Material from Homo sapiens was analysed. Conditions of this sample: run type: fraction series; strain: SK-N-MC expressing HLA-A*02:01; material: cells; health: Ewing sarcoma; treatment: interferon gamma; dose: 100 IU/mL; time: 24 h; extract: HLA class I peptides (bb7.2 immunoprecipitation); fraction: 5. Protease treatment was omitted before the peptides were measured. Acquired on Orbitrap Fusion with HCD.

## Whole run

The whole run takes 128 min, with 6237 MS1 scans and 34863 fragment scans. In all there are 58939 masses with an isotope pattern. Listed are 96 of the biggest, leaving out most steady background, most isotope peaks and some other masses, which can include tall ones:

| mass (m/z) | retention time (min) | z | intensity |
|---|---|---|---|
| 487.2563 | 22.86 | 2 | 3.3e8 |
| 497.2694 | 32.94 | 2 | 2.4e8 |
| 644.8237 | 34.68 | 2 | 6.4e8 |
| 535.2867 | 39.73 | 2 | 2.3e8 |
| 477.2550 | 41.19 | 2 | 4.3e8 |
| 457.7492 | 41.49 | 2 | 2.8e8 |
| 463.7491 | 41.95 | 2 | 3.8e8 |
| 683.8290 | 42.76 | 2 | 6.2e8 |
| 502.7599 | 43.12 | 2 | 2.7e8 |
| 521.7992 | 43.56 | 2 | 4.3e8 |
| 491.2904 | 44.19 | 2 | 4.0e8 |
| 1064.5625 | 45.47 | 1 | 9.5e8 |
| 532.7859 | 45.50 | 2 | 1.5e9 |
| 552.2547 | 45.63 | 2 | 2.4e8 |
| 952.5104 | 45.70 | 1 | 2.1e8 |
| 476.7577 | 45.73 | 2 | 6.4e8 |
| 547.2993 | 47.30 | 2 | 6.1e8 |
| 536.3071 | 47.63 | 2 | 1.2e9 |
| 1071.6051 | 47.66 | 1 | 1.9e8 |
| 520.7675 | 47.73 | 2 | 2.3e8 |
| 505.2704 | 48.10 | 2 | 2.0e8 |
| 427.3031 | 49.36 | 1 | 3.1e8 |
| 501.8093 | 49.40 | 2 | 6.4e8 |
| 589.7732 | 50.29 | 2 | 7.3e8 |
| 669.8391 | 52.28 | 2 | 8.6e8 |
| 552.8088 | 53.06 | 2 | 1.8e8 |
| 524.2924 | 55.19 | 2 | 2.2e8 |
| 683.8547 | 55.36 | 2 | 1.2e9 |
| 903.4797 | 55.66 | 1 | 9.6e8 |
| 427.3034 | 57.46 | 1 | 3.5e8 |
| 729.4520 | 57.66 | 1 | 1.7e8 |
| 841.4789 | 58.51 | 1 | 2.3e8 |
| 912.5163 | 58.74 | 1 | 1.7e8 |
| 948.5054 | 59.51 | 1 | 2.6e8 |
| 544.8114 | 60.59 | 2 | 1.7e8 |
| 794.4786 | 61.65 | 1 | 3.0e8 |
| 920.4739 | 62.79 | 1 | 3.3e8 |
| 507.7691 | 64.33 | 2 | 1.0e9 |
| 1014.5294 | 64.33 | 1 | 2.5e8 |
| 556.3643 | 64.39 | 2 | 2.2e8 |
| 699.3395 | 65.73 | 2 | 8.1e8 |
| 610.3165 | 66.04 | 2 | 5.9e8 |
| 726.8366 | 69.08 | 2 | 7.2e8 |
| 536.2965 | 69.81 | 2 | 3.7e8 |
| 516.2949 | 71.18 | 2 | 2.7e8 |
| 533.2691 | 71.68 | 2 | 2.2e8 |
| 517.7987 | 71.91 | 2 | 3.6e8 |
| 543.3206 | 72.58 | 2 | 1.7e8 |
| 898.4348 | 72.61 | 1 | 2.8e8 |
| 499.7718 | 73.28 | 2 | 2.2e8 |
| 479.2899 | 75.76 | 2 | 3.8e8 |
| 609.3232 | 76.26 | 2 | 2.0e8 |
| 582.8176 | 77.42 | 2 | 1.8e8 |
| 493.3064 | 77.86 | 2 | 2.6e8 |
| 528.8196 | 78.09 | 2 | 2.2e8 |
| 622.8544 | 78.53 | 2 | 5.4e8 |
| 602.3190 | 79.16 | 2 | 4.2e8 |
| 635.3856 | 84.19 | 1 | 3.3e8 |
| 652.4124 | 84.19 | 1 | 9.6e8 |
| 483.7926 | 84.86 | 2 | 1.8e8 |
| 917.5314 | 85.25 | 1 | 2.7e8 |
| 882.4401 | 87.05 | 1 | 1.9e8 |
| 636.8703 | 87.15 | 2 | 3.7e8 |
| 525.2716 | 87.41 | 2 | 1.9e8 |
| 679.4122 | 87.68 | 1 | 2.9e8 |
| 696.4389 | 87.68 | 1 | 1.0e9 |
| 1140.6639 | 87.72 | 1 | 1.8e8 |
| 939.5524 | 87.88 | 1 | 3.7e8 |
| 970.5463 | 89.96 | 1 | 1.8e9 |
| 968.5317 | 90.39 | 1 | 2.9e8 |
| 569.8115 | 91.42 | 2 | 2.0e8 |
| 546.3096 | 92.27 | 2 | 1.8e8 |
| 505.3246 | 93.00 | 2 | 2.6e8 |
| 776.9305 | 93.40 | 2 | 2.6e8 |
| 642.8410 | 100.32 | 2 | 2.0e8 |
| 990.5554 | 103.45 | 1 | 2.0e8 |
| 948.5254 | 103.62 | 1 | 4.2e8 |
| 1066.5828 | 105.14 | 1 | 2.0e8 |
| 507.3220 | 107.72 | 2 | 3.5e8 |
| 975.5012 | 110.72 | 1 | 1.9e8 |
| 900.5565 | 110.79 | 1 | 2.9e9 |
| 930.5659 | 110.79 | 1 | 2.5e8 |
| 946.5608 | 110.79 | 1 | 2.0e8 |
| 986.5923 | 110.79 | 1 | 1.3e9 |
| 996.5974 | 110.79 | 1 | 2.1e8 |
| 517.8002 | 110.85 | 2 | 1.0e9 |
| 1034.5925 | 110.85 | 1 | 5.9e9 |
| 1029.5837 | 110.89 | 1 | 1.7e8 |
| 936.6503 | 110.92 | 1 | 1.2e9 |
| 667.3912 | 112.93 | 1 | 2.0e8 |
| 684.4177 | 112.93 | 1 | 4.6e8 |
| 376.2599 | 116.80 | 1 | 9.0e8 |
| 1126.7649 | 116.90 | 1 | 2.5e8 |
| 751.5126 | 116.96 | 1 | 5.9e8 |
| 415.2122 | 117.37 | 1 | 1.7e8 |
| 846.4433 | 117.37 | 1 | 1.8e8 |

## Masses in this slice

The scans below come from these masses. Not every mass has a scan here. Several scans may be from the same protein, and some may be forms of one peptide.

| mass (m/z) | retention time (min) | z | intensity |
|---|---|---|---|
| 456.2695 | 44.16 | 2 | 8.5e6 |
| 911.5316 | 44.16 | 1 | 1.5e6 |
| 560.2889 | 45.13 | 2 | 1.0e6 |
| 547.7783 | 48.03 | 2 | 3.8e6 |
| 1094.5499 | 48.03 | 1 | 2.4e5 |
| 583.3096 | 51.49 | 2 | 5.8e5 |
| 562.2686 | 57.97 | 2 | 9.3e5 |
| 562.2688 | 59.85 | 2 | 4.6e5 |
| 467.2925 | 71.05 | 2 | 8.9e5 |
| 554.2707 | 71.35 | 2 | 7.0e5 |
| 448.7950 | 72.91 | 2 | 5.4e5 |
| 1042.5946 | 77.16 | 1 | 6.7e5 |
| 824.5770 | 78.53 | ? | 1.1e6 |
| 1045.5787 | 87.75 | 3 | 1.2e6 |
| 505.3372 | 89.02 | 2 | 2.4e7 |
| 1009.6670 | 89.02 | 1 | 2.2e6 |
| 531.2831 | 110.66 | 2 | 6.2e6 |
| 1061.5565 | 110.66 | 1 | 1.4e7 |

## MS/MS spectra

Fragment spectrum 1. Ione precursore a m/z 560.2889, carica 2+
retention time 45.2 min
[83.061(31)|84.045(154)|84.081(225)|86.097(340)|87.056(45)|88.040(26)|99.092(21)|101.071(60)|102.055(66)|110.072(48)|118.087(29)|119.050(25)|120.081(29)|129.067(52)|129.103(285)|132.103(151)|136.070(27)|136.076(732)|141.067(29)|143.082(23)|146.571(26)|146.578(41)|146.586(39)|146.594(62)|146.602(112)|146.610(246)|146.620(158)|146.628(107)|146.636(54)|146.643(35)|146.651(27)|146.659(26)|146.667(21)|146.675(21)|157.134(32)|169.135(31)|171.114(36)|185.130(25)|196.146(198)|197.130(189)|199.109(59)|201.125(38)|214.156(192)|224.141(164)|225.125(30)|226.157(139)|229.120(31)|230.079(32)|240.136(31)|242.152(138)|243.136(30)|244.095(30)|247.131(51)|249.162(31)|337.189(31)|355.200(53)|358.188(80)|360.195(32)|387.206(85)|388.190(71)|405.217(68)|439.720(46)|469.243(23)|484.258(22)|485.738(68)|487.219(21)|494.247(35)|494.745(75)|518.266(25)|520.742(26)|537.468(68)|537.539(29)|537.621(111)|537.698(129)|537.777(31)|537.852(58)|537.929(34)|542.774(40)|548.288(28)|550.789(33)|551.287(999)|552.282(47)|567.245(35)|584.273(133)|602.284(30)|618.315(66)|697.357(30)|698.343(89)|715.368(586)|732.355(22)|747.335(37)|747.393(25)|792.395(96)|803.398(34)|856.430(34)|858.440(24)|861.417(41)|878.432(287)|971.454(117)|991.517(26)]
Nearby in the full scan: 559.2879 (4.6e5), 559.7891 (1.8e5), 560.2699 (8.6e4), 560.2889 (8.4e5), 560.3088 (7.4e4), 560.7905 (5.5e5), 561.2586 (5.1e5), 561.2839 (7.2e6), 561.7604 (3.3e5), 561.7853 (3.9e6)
Fragment annotation:
ion	m/z
parent-H2O^2	551.29
Imm-Y	136.08
y6	715.37
Imm-L/I	86.10
y7	878.43
Imm-K-NH3	84.08
a2	214.16
b2-H2O	224.14
Imm-E-H2O	84.05
y1	132.10
internal-PK	226.16
b2	242.15
internal-PKEND	584.27
b8-NH3	971.45
y6-NH3	698.34
b3-H2O	387.21
y6^2	358.19
b8^2	494.75
b3-NH3	388.19
b3	405.22
b8-H2O^2	485.74
Imm-E	102.06
y5	618.32
a1	101.07
internal-PKE	355.20
y2	247.13
y7^2	439.72
Imm-N	87.06
b7-NH3	856.43
internal-ND	230.08
internal-PKE-H2O	337.19
y2-H2O	229.12
y6-H2O	697.36
b2-NH3	225.13
internal-EN	244.10
y8	991.52
Imm-D	88.04
internal-YPKE	518.27
internal-PKEN	469.24
b4-H2O	484.26
internal-KEND	487.22
Match: QLYPKENDL, probability 0.99
Source protein: Probable helicase senataxin (SETX, Q7Z333)

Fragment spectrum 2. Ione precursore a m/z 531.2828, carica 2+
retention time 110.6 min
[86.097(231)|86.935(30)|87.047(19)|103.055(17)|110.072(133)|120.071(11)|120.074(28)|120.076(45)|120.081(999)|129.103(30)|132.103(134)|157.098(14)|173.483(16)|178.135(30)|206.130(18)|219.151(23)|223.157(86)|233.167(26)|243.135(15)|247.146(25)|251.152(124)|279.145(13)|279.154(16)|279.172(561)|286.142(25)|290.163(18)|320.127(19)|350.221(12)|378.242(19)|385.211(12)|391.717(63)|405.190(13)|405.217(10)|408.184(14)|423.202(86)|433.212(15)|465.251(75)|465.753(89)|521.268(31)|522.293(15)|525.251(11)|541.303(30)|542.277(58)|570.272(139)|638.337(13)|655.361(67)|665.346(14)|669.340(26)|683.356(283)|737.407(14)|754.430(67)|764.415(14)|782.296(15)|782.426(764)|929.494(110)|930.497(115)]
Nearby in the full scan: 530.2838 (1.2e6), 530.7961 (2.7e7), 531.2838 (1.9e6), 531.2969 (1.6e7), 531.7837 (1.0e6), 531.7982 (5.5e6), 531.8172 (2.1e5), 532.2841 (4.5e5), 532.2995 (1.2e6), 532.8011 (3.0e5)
Fragment annotation:
ion	m/z
Imm-L/I	86.10
y1	132.10
y4	521.27
b6	541.30
a2	129.10
y2-H2O	243.14
b2	157.10
y3	408.18
b4	385.21
Match: GVLDGVLM[+15.9949]EL, probability 0.90
Source protein: Malate dehydrogenase, cytoplasmic (MDH1, P40925)
Looks chimeric with: HLGDFLVFL (2+, m/z 530.80): b2 251.15, y2 279.17, y3 378.24, b4 423.20, b5 570.27, b6 683.36, b7 782.43, b8 929.49

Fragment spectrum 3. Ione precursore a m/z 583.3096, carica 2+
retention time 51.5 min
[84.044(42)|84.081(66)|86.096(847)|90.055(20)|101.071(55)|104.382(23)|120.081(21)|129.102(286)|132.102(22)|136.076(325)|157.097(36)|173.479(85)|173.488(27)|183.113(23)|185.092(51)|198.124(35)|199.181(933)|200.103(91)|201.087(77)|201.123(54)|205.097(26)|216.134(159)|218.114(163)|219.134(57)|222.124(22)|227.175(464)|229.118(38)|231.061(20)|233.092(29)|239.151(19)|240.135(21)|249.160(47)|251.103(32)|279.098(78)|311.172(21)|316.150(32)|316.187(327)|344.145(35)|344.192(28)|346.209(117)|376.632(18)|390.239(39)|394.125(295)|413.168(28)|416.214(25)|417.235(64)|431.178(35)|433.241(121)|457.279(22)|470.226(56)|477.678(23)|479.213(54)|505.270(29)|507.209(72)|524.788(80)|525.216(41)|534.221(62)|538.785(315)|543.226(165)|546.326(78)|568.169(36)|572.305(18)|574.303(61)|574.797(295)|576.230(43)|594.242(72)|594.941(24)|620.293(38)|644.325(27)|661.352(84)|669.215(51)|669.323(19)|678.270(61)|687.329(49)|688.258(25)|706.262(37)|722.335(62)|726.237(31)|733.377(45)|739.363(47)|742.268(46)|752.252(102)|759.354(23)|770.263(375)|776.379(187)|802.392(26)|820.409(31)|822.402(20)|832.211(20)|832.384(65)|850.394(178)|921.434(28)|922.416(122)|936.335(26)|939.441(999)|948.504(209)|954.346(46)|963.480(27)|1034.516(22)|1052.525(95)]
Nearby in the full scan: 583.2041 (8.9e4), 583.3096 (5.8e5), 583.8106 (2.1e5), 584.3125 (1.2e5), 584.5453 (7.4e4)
Fragment annotation:
ion	m/z
y8	939.44
a2	199.18
Imm-L/I	86.10
b2	227.18
Imm-Y	136.08
b9^2	538.79
internal-YDD	394.13
parent-NH3^2	574.80
b8	948.50
y7	776.38
y2	218.11
internal-SK	216.13
y8-NH3	922.42
y4	433.24
y3	346.21
y9	1052.53
y2-H2O	200.10
y6	661.35
internal-YD	279.10
y5	546.33
y2-NH3	201.09
internal-IYDD	507.21
Imm-K-NH3	84.08
parent-H2O^2	574.30
y8^2	470.23
Imm-Q	101.07
internal-LS	201.12
b6	733.38
Imm-Q-NH3	84.04
b3	390.24
b5	620.29
internal-DL	229.12
internal-SK-H2O	198.12
internal-DDLS	431.18
internal-DDL	344.15
internal-DLS	316.15
internal-YD-CO	251.10
b7	820.41
b4	505.27
y8-H2O	921.43
internal-SKQ	344.19
y6-NH3	644.33
b7-H2O	802.39
y4-NH3	416.21
y7-NH3	759.35
internal-LS-H2O	183.11
y9-H2O	1034.52
internal-LSKQ	457.28
y1	90.06
internal-DD	231.06
Match: IIYDDLSKQA, probability 0.99
Source protein: ATP synthase F(1) complex subunit alpha, mitochondrial (ATP5F1A, P25705)

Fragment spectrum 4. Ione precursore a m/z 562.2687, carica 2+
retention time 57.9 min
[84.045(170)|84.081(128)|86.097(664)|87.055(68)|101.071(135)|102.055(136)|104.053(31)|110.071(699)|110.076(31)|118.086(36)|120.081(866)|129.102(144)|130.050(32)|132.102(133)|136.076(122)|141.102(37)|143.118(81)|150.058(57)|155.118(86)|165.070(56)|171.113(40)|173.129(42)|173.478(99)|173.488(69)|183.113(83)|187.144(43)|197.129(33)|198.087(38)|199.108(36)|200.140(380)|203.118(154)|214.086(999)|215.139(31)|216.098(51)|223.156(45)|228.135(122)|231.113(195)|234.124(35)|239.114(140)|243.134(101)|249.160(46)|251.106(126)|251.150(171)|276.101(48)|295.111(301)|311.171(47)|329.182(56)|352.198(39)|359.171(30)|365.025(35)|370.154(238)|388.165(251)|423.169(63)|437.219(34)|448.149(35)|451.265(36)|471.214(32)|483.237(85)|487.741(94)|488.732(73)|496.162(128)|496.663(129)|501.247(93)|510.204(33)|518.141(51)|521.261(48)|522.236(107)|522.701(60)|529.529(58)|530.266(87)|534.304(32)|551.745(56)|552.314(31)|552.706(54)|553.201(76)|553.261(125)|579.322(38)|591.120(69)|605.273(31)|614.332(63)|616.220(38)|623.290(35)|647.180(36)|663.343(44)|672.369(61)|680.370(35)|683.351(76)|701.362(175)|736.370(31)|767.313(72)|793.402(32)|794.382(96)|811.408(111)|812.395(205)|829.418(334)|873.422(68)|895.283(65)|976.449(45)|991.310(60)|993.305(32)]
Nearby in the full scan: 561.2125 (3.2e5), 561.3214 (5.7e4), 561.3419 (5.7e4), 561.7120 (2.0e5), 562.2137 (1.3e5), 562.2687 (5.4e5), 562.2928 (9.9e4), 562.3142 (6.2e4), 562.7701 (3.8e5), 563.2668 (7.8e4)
Fragment annotation:
ion	m/z
Imm-F	120.08
Imm-H	110.07
Imm-L/I	86.10
y7	829.42
b2	295.11
y3	388.17
y3-H2O	370.15
y7-NH3	812.40
b2-CH4SO	231.11
y6	701.36
internal-LH	251.15
Imm-Q-NH3	84.05
internal-HT	239.11
Imm-Q	101.07
y2	251.11
parent-H2O^2	553.26
y7-H2O	811.41
b8^2	487.74
y4	501.25
parent-CH4SO^2	530.27
y4-H2O	483.24
y6-H2O	683.35
y8^2	488.73
b7	873.42
b3	423.17
y5	614.33
b6-CH4SO	672.37
y1	150.06
internal-QSI	329.18
internal-QS	216.10
internal-M[+15.9949]Q	276.10
internal-QSI-H2O	311.17
internal-LH-CO	223.16
y8	976.45
internal-LHT	352.20
internal-QS-H2O	198.09
internal-SILH	451.27
b5	623.29
b7^2	437.22
b4	510.20
Imm-M	104.05
b5-H2O	605.27
b6	736.37
b3-CH4SO	359.17
Match: FM[+15.9949]QSILHTM, probability 0.99
Source protein: Probable helicase senataxin (SETX, Q7Z333)

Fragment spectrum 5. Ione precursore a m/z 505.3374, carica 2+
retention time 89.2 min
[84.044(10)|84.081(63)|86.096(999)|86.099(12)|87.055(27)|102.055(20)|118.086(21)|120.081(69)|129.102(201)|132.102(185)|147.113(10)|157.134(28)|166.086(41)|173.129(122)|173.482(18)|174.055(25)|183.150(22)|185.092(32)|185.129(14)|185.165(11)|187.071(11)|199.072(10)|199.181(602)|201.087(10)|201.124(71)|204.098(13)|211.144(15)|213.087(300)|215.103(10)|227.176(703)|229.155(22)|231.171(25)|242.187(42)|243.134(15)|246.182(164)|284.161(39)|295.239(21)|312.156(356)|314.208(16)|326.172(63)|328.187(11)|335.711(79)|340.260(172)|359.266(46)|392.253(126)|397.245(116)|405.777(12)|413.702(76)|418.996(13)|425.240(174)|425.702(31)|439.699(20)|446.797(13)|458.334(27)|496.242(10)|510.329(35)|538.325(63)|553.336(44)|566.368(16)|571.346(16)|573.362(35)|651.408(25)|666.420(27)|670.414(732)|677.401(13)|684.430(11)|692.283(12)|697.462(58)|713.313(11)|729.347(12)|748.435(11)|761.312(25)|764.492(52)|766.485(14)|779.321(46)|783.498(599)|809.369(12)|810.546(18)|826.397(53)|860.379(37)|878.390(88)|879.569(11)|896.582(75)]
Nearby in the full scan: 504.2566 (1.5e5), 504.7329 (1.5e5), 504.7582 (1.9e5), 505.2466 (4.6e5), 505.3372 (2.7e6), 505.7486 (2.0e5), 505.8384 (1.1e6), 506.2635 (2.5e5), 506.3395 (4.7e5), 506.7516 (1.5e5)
Fragment annotation:
ion	m/z
Imm-L/I	86.10
y6	670.41
b2	227.18
a2	199.18
y7	783.50
internal-PDV	312.16
internal-PD	213.09
internal-LPDV	425.24
b3	340.26
y2	246.18
y7^2	392.25
y6^2	335.71
y8	896.58
Imm-K-NH3	84.08
internal-LPD	326.17
b7	764.49
y3	359.27
internal-PDVIK	553.34
internal-IK	242.19
y5	573.36
internal-PD-CO	185.09
y4	458.33
b6	651.41
internal-LP-CO	183.15
y2-NH3	229.16
y1	118.09
internal-LP	211.14
b8^2	446.80
internal-DVI	328.19
internal-DV	215.10
Match: LLLPDVIKV, probability 0.99
Source protein: TBC1 domain family member 9 (TBC1D9, Q6ZT07)
Looks chimeric with: SLLPKLNII (2+, m/z 505.83): y1 132.10, b2 201.12, b3 314.21, y6 697.46, b7 766.49, y7 810.55, b8 879.57

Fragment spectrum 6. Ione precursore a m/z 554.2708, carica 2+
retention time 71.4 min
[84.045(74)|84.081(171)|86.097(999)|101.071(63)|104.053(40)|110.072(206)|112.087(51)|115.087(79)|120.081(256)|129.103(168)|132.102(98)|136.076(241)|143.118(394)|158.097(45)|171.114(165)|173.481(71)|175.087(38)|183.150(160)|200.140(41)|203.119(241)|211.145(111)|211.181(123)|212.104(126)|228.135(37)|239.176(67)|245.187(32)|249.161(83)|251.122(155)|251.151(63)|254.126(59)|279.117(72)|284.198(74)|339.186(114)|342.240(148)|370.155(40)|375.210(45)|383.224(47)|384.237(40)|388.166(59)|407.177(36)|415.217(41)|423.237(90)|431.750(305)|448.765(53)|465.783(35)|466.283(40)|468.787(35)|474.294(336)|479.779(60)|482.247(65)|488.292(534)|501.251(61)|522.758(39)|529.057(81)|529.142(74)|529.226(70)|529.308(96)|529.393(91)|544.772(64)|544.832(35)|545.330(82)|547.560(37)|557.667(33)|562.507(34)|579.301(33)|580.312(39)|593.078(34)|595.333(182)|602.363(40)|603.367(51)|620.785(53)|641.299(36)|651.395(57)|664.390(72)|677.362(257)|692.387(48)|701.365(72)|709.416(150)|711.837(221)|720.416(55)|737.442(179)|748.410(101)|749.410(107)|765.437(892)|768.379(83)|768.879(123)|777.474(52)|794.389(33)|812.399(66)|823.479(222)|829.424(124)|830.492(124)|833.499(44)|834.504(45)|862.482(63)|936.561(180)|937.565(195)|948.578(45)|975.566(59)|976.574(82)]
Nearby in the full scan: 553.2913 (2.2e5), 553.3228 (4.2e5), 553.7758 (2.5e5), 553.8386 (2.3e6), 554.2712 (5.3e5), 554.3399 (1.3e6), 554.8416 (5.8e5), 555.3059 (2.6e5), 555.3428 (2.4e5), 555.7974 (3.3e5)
Against scan 4, the neutral mass is about 16.00 Da lighter. Shared peaks include that scan's y3, y4, y6 and y7. Shifted by that mass: that scan's b2 to 279.12, b3 to 407.18.
Fragment annotation:
ion	m/z
Imm-L/I	86.10
Imm-F	120.08
Imm-H	110.07
a2	251.12
y7	829.42
Imm-Q-NH3	84.05
y6	701.37
b2	279.12
y7-NH3	812.40
Imm-Q	101.07
y4	501.25
y3	388.17
y7^2	415.22
Imm-M	104.05
y3-H2O	370.16
b3	407.18
Match: FMQSILHTM, probability 0.95
Source protein: Probable helicase senataxin (SETX, Q7Z333)

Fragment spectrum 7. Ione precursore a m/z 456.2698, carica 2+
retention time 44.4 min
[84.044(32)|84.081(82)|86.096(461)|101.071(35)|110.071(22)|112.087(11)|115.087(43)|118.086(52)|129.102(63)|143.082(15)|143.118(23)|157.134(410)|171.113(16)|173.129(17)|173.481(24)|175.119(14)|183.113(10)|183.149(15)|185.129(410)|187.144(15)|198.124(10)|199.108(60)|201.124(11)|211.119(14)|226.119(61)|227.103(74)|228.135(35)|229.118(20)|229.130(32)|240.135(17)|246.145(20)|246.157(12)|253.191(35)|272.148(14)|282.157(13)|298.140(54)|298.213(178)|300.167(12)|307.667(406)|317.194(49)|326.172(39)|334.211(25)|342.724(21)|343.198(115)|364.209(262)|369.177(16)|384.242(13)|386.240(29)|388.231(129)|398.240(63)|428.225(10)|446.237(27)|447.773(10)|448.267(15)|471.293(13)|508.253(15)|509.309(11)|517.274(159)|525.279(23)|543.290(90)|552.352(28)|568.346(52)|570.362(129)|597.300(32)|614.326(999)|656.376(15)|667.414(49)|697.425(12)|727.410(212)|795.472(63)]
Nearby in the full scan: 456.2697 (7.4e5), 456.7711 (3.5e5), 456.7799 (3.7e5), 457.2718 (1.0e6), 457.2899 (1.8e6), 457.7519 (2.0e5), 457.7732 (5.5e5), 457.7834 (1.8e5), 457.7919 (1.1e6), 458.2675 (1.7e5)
Fragment annotation:
ion	m/z
y6	614.33
Imm-L/I	86.10
a2	157.13
b2	185.13
y6^2	307.67
y7^2	364.21
y7	727.41
b3	298.21
y5	517.27
y4	388.23
internal-PE	227.10
internal-PE-CO	199.11
internal-PEA	298.14
y3	317.19
internal-AA-CO	115.09
Imm-E-H2O	84.04
y6-NH3	597.30
y2-NH3	229.13
internal-PEAAR	525.28
internal-PEAA	369.18
internal-AA	143.08
y2	246.16
y3-NH3	300.17
Imm-R-NH3	112.09
internal-EAAR	428.23
Match: AILPEAARA, probability 0.95
Source protein: SCAN domain-containing protein 1 (SCAND1, P57086)

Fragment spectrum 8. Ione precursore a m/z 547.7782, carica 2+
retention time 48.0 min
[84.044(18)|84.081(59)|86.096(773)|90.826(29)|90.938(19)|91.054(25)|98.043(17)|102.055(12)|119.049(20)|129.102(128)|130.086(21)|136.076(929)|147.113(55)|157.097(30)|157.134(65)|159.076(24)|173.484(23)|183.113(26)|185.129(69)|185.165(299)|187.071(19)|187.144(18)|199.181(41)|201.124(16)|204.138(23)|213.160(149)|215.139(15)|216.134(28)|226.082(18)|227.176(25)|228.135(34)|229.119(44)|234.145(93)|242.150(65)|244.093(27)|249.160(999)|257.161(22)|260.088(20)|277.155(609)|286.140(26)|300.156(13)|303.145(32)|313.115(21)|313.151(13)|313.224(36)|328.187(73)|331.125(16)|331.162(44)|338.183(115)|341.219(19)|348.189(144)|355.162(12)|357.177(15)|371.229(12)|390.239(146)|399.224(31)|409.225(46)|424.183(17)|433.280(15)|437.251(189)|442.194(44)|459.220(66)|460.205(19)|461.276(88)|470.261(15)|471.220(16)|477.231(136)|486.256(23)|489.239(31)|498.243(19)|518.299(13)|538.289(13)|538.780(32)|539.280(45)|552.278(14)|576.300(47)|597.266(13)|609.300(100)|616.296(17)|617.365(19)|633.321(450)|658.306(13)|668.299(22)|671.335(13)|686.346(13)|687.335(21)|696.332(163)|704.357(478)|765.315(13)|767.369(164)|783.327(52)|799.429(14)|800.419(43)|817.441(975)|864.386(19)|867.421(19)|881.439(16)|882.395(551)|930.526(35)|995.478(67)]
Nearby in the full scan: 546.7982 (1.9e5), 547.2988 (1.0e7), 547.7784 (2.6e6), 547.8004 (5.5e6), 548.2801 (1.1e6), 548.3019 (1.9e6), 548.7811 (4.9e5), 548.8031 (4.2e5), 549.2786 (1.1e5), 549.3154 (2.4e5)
Fragment annotation:
ion	m/z
Imm-Y	136.08
Imm-L/I	86.10
y8	882.40
a2	185.17
y3	437.25
y7	767.37
y6	696.33
b2	213.16
y5	609.30
b3	328.19
y9	995.48
b9^2	489.24
b4	399.22
b5	486.26
y2-NH3	257.16
internal-SGD	260.09
y8-H2O	864.39
y9^2	498.24
internal-DASG	331.13
y4	552.28
internal-LDA	300.16
b7	658.31
a4	371.23
Match: VLDASGDYRV, probability 0.99
Source protein: Beta-1,4-glucuronyltransferase 1 (B4GAT1, O43505)

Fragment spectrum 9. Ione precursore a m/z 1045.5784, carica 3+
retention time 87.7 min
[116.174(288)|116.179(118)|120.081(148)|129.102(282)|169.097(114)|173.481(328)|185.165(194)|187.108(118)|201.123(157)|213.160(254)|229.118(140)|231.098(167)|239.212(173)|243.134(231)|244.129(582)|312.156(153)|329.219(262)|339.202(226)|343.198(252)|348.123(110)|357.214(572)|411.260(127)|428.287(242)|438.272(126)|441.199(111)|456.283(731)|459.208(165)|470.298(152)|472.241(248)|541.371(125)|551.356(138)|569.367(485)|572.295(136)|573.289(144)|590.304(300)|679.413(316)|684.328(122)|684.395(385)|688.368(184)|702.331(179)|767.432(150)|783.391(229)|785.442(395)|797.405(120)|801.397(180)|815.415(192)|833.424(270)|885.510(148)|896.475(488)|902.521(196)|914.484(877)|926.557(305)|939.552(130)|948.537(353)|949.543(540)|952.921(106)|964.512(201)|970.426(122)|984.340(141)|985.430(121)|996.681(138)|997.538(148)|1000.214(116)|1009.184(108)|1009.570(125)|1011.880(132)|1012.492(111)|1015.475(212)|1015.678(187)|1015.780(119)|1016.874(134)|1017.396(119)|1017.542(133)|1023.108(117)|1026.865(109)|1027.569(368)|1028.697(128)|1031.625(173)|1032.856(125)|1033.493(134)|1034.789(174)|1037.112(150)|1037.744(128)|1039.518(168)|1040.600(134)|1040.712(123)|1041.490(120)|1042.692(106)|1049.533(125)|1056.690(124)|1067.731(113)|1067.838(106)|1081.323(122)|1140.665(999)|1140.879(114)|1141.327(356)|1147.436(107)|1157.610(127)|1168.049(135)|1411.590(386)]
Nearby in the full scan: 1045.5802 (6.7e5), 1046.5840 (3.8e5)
Fragment annotation: no assignments
Match: unassigned

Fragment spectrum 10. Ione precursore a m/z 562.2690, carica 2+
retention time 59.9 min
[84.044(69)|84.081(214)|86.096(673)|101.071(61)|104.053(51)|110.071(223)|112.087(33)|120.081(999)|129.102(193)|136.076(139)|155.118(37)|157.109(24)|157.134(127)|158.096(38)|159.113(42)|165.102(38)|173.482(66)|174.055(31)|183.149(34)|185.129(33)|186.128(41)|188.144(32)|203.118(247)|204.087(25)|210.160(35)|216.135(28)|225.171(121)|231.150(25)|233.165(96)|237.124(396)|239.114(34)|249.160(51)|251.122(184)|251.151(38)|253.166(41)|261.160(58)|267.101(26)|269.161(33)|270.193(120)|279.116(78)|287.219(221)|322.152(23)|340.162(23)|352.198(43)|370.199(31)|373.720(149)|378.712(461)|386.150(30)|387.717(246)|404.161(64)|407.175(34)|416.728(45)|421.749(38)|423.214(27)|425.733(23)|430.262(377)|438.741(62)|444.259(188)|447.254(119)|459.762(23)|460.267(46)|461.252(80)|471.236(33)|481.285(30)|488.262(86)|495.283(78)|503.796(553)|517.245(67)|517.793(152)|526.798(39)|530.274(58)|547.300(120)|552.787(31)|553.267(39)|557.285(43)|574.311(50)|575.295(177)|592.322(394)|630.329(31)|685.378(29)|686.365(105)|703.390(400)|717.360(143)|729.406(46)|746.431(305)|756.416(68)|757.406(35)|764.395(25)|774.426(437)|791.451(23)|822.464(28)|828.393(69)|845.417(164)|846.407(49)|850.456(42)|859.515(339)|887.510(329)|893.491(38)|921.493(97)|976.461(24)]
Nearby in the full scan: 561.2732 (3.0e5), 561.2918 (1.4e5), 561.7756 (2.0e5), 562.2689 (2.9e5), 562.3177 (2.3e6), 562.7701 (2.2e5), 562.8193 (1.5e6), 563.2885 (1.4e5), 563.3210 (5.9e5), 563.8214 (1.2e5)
Compared with scan 6, this peptide measures about 16.00 Da heavier. Shared peaks include scan 6's b2 and b3. Moved by the same mass, divided by the ion's charge: that scan's y3 to 404.16, y4 to 517.25, y6 to 717.36, y7 to 845.42, y7^2 to 423.21.
Fragment annotation:
ion	m/z
Imm-F	120.08
Imm-L/I	86.10
Imm-H	110.07
a2	251.12
y7	845.42
y6	717.36
b2	279.12
Imm-Q-NH3	84.04
y7-NH3	828.39
y4	517.25
y3	404.16
Imm-Q	101.07
Imm-M	104.05
internal-LHT	352.20
parent-H2O^2	553.27
b3	407.18
b8-NH3^2	471.24
y5	630.33
y3-H2O	386.15
y7^2	423.21
y2	267.10
y8	976.46
y3-CH4SO	340.16
Match: FMQSILHTM[+15.9949], probability 0.99
Source protein: Probable helicase senataxin (SETX, Q7Z333)

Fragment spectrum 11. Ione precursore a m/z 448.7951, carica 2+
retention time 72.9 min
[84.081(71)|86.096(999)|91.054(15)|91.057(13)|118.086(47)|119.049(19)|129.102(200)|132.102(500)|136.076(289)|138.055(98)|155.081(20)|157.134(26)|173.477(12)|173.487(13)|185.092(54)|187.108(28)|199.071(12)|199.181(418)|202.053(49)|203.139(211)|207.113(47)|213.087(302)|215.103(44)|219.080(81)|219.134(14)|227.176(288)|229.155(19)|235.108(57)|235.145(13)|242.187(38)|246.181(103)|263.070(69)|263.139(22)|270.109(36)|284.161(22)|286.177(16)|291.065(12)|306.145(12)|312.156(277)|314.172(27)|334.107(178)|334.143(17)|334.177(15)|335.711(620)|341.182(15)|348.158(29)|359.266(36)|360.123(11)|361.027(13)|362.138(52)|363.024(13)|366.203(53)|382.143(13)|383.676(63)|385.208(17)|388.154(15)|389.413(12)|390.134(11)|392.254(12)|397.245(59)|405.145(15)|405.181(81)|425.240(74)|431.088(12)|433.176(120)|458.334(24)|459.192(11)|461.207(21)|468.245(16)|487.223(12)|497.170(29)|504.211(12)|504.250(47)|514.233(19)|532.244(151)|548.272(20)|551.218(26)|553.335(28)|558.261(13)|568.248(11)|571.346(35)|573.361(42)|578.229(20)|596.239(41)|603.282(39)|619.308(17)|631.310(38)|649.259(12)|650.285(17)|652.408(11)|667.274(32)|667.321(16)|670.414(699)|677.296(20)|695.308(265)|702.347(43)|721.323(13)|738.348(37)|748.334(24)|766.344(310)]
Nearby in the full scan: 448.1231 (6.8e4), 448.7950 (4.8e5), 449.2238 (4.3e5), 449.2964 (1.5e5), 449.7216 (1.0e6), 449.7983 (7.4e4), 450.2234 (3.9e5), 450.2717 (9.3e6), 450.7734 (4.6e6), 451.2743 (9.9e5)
Against scan 5, the neutral mass is about 113.08 Da lighter. Shared peaks include scan 5's y1, y2, y3, y4, y5, y6, y6^2 and y7^2.
Fragment annotation:
ion	m/z
Imm-L/I	86.10
y6	670.41
y6^2	335.71
a2	199.18
b2	227.18
internal-PDV	312.16
y2	246.18
internal-LPDV	425.24
Imm-K-NH3	84.08
y1	118.09
y5	573.36
y3	359.27
internal-PDVIK	553.34
y4	458.33
y2-NH3	229.16
y7^2	392.25
y6-H2O	652.41
Match: LLPDVIKV, probability 0.99
Source protein: TBC1 domain family member 9 (TBC1D9, Q6ZT07)

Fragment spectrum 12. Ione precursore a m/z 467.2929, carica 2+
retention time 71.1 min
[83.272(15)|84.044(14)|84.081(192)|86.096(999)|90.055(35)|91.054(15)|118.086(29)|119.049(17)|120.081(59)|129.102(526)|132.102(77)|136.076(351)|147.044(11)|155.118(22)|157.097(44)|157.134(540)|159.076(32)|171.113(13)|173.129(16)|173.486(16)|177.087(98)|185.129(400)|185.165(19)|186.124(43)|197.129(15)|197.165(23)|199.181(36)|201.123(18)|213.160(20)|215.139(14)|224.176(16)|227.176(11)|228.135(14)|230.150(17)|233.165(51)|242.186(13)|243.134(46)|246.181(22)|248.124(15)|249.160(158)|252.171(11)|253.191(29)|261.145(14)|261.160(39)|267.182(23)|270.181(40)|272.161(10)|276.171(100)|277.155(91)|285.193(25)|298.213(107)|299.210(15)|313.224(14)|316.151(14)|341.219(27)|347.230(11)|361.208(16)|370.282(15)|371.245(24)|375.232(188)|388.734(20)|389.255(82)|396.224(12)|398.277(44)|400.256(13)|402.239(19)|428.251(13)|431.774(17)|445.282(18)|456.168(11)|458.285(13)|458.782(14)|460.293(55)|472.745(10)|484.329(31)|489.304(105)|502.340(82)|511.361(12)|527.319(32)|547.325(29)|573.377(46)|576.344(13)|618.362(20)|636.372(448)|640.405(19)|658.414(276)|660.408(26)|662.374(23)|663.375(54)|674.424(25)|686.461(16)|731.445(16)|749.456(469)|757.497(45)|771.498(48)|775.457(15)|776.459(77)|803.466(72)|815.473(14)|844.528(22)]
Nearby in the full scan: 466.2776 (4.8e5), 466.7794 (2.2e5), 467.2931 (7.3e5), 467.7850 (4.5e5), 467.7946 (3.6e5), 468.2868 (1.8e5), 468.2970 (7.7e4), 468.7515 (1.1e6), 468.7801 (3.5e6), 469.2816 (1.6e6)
Fragment annotation:
ion	m/z
Imm-L/I	86.10
a2	157.13
y7	749.46
y6	636.37
b2	185.13
Imm-K-NH3	84.08
y7^2	375.23
b3	298.21
y5	489.30
internal-FK	276.17
y2	177.09
internal-IFK	389.26
internal-LIFK	502.34
Imm-F	120.08
internal-FKIA	460.29
internal-IF-CO	233.17
b5	573.38
b7	757.50
internal-IF	261.16
internal-LI-CO	199.18
y1	90.06
y2-H2O	159.08
b8	844.53
y6-H2O	618.36
b4	445.28
y8^2	431.77
y7-H2O	731.45
b6	686.46
y4	361.21
y3	248.12
parent-NH3^2	458.78
internal-KIA	313.22
parent-H2O^2	458.29
internal-KIAS	400.26
internal-KI	242.19
internal-LI	227.18
internal-IAS	272.16
Match: ALIFKIASA, probability 0.99
Source protein: Mitogen-activated protein kinase kinase kinase 1 (MAP3K1, Q13233)
Looks chimeric with: GVLSDLTKV (2+, m/z 466.28): y1 118.09, b2 157.10, y2 246.18, b3 270.18, y3 347.23, y6 662.37, y7 775.46

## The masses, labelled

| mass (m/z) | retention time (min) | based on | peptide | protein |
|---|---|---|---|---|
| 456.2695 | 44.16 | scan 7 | AILPEAARA | SCAND1 |
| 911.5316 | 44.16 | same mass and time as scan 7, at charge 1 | AILPEAARA | SCAND1 |
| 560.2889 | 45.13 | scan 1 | QLYPKENDL | SETX |
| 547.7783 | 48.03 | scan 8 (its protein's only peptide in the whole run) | VLDASGDYRV | B4GAT1 (rests on one peptide) |
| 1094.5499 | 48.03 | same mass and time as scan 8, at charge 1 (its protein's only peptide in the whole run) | VLDASGDYRV | B4GAT1 (rests on one peptide) |
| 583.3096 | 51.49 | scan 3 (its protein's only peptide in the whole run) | IIYDDLSKQA | ATP5F1A (rests on one peptide) |
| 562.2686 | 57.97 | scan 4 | FM[+15.9949]QSILHTM | SETX |
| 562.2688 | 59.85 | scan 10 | FMQSILHTM[+15.9949] | SETX |
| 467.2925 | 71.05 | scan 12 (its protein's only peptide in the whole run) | ALIFKIASA | MAP3K1 (rests on one peptide) |
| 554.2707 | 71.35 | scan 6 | FMQSILHTM | SETX |
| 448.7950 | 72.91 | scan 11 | LLPDVIKV | TBC1D9 |
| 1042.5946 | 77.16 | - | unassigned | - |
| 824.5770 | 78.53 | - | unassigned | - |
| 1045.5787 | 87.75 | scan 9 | unassigned | - |
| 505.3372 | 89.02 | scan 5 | LLLPDVIKV | TBC1D9 |
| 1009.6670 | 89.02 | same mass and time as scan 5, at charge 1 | LLLPDVIKV | TBC1D9 |
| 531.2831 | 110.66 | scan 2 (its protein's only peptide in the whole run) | GVLDGVLM[+15.9949]EL | MDH1 (rests on one peptide) |
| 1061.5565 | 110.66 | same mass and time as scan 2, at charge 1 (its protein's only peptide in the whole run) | GVLDGVLM[+15.9949]EL | MDH1 (rests on one peptide) |

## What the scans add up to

- Scans 1, 4, 6 and 10: 2 peptides of Probable helicase senataxin (SETX, Q7Z333). These scans cover residues 266-274 and 1802-1810 of its 2677 residues.
- Scans 5 and 11: 2 peptides of TBC1 domain family member 9 (TBC1D9, Q6ZT07). These scans cover residues 215-223 of its 1266 residues.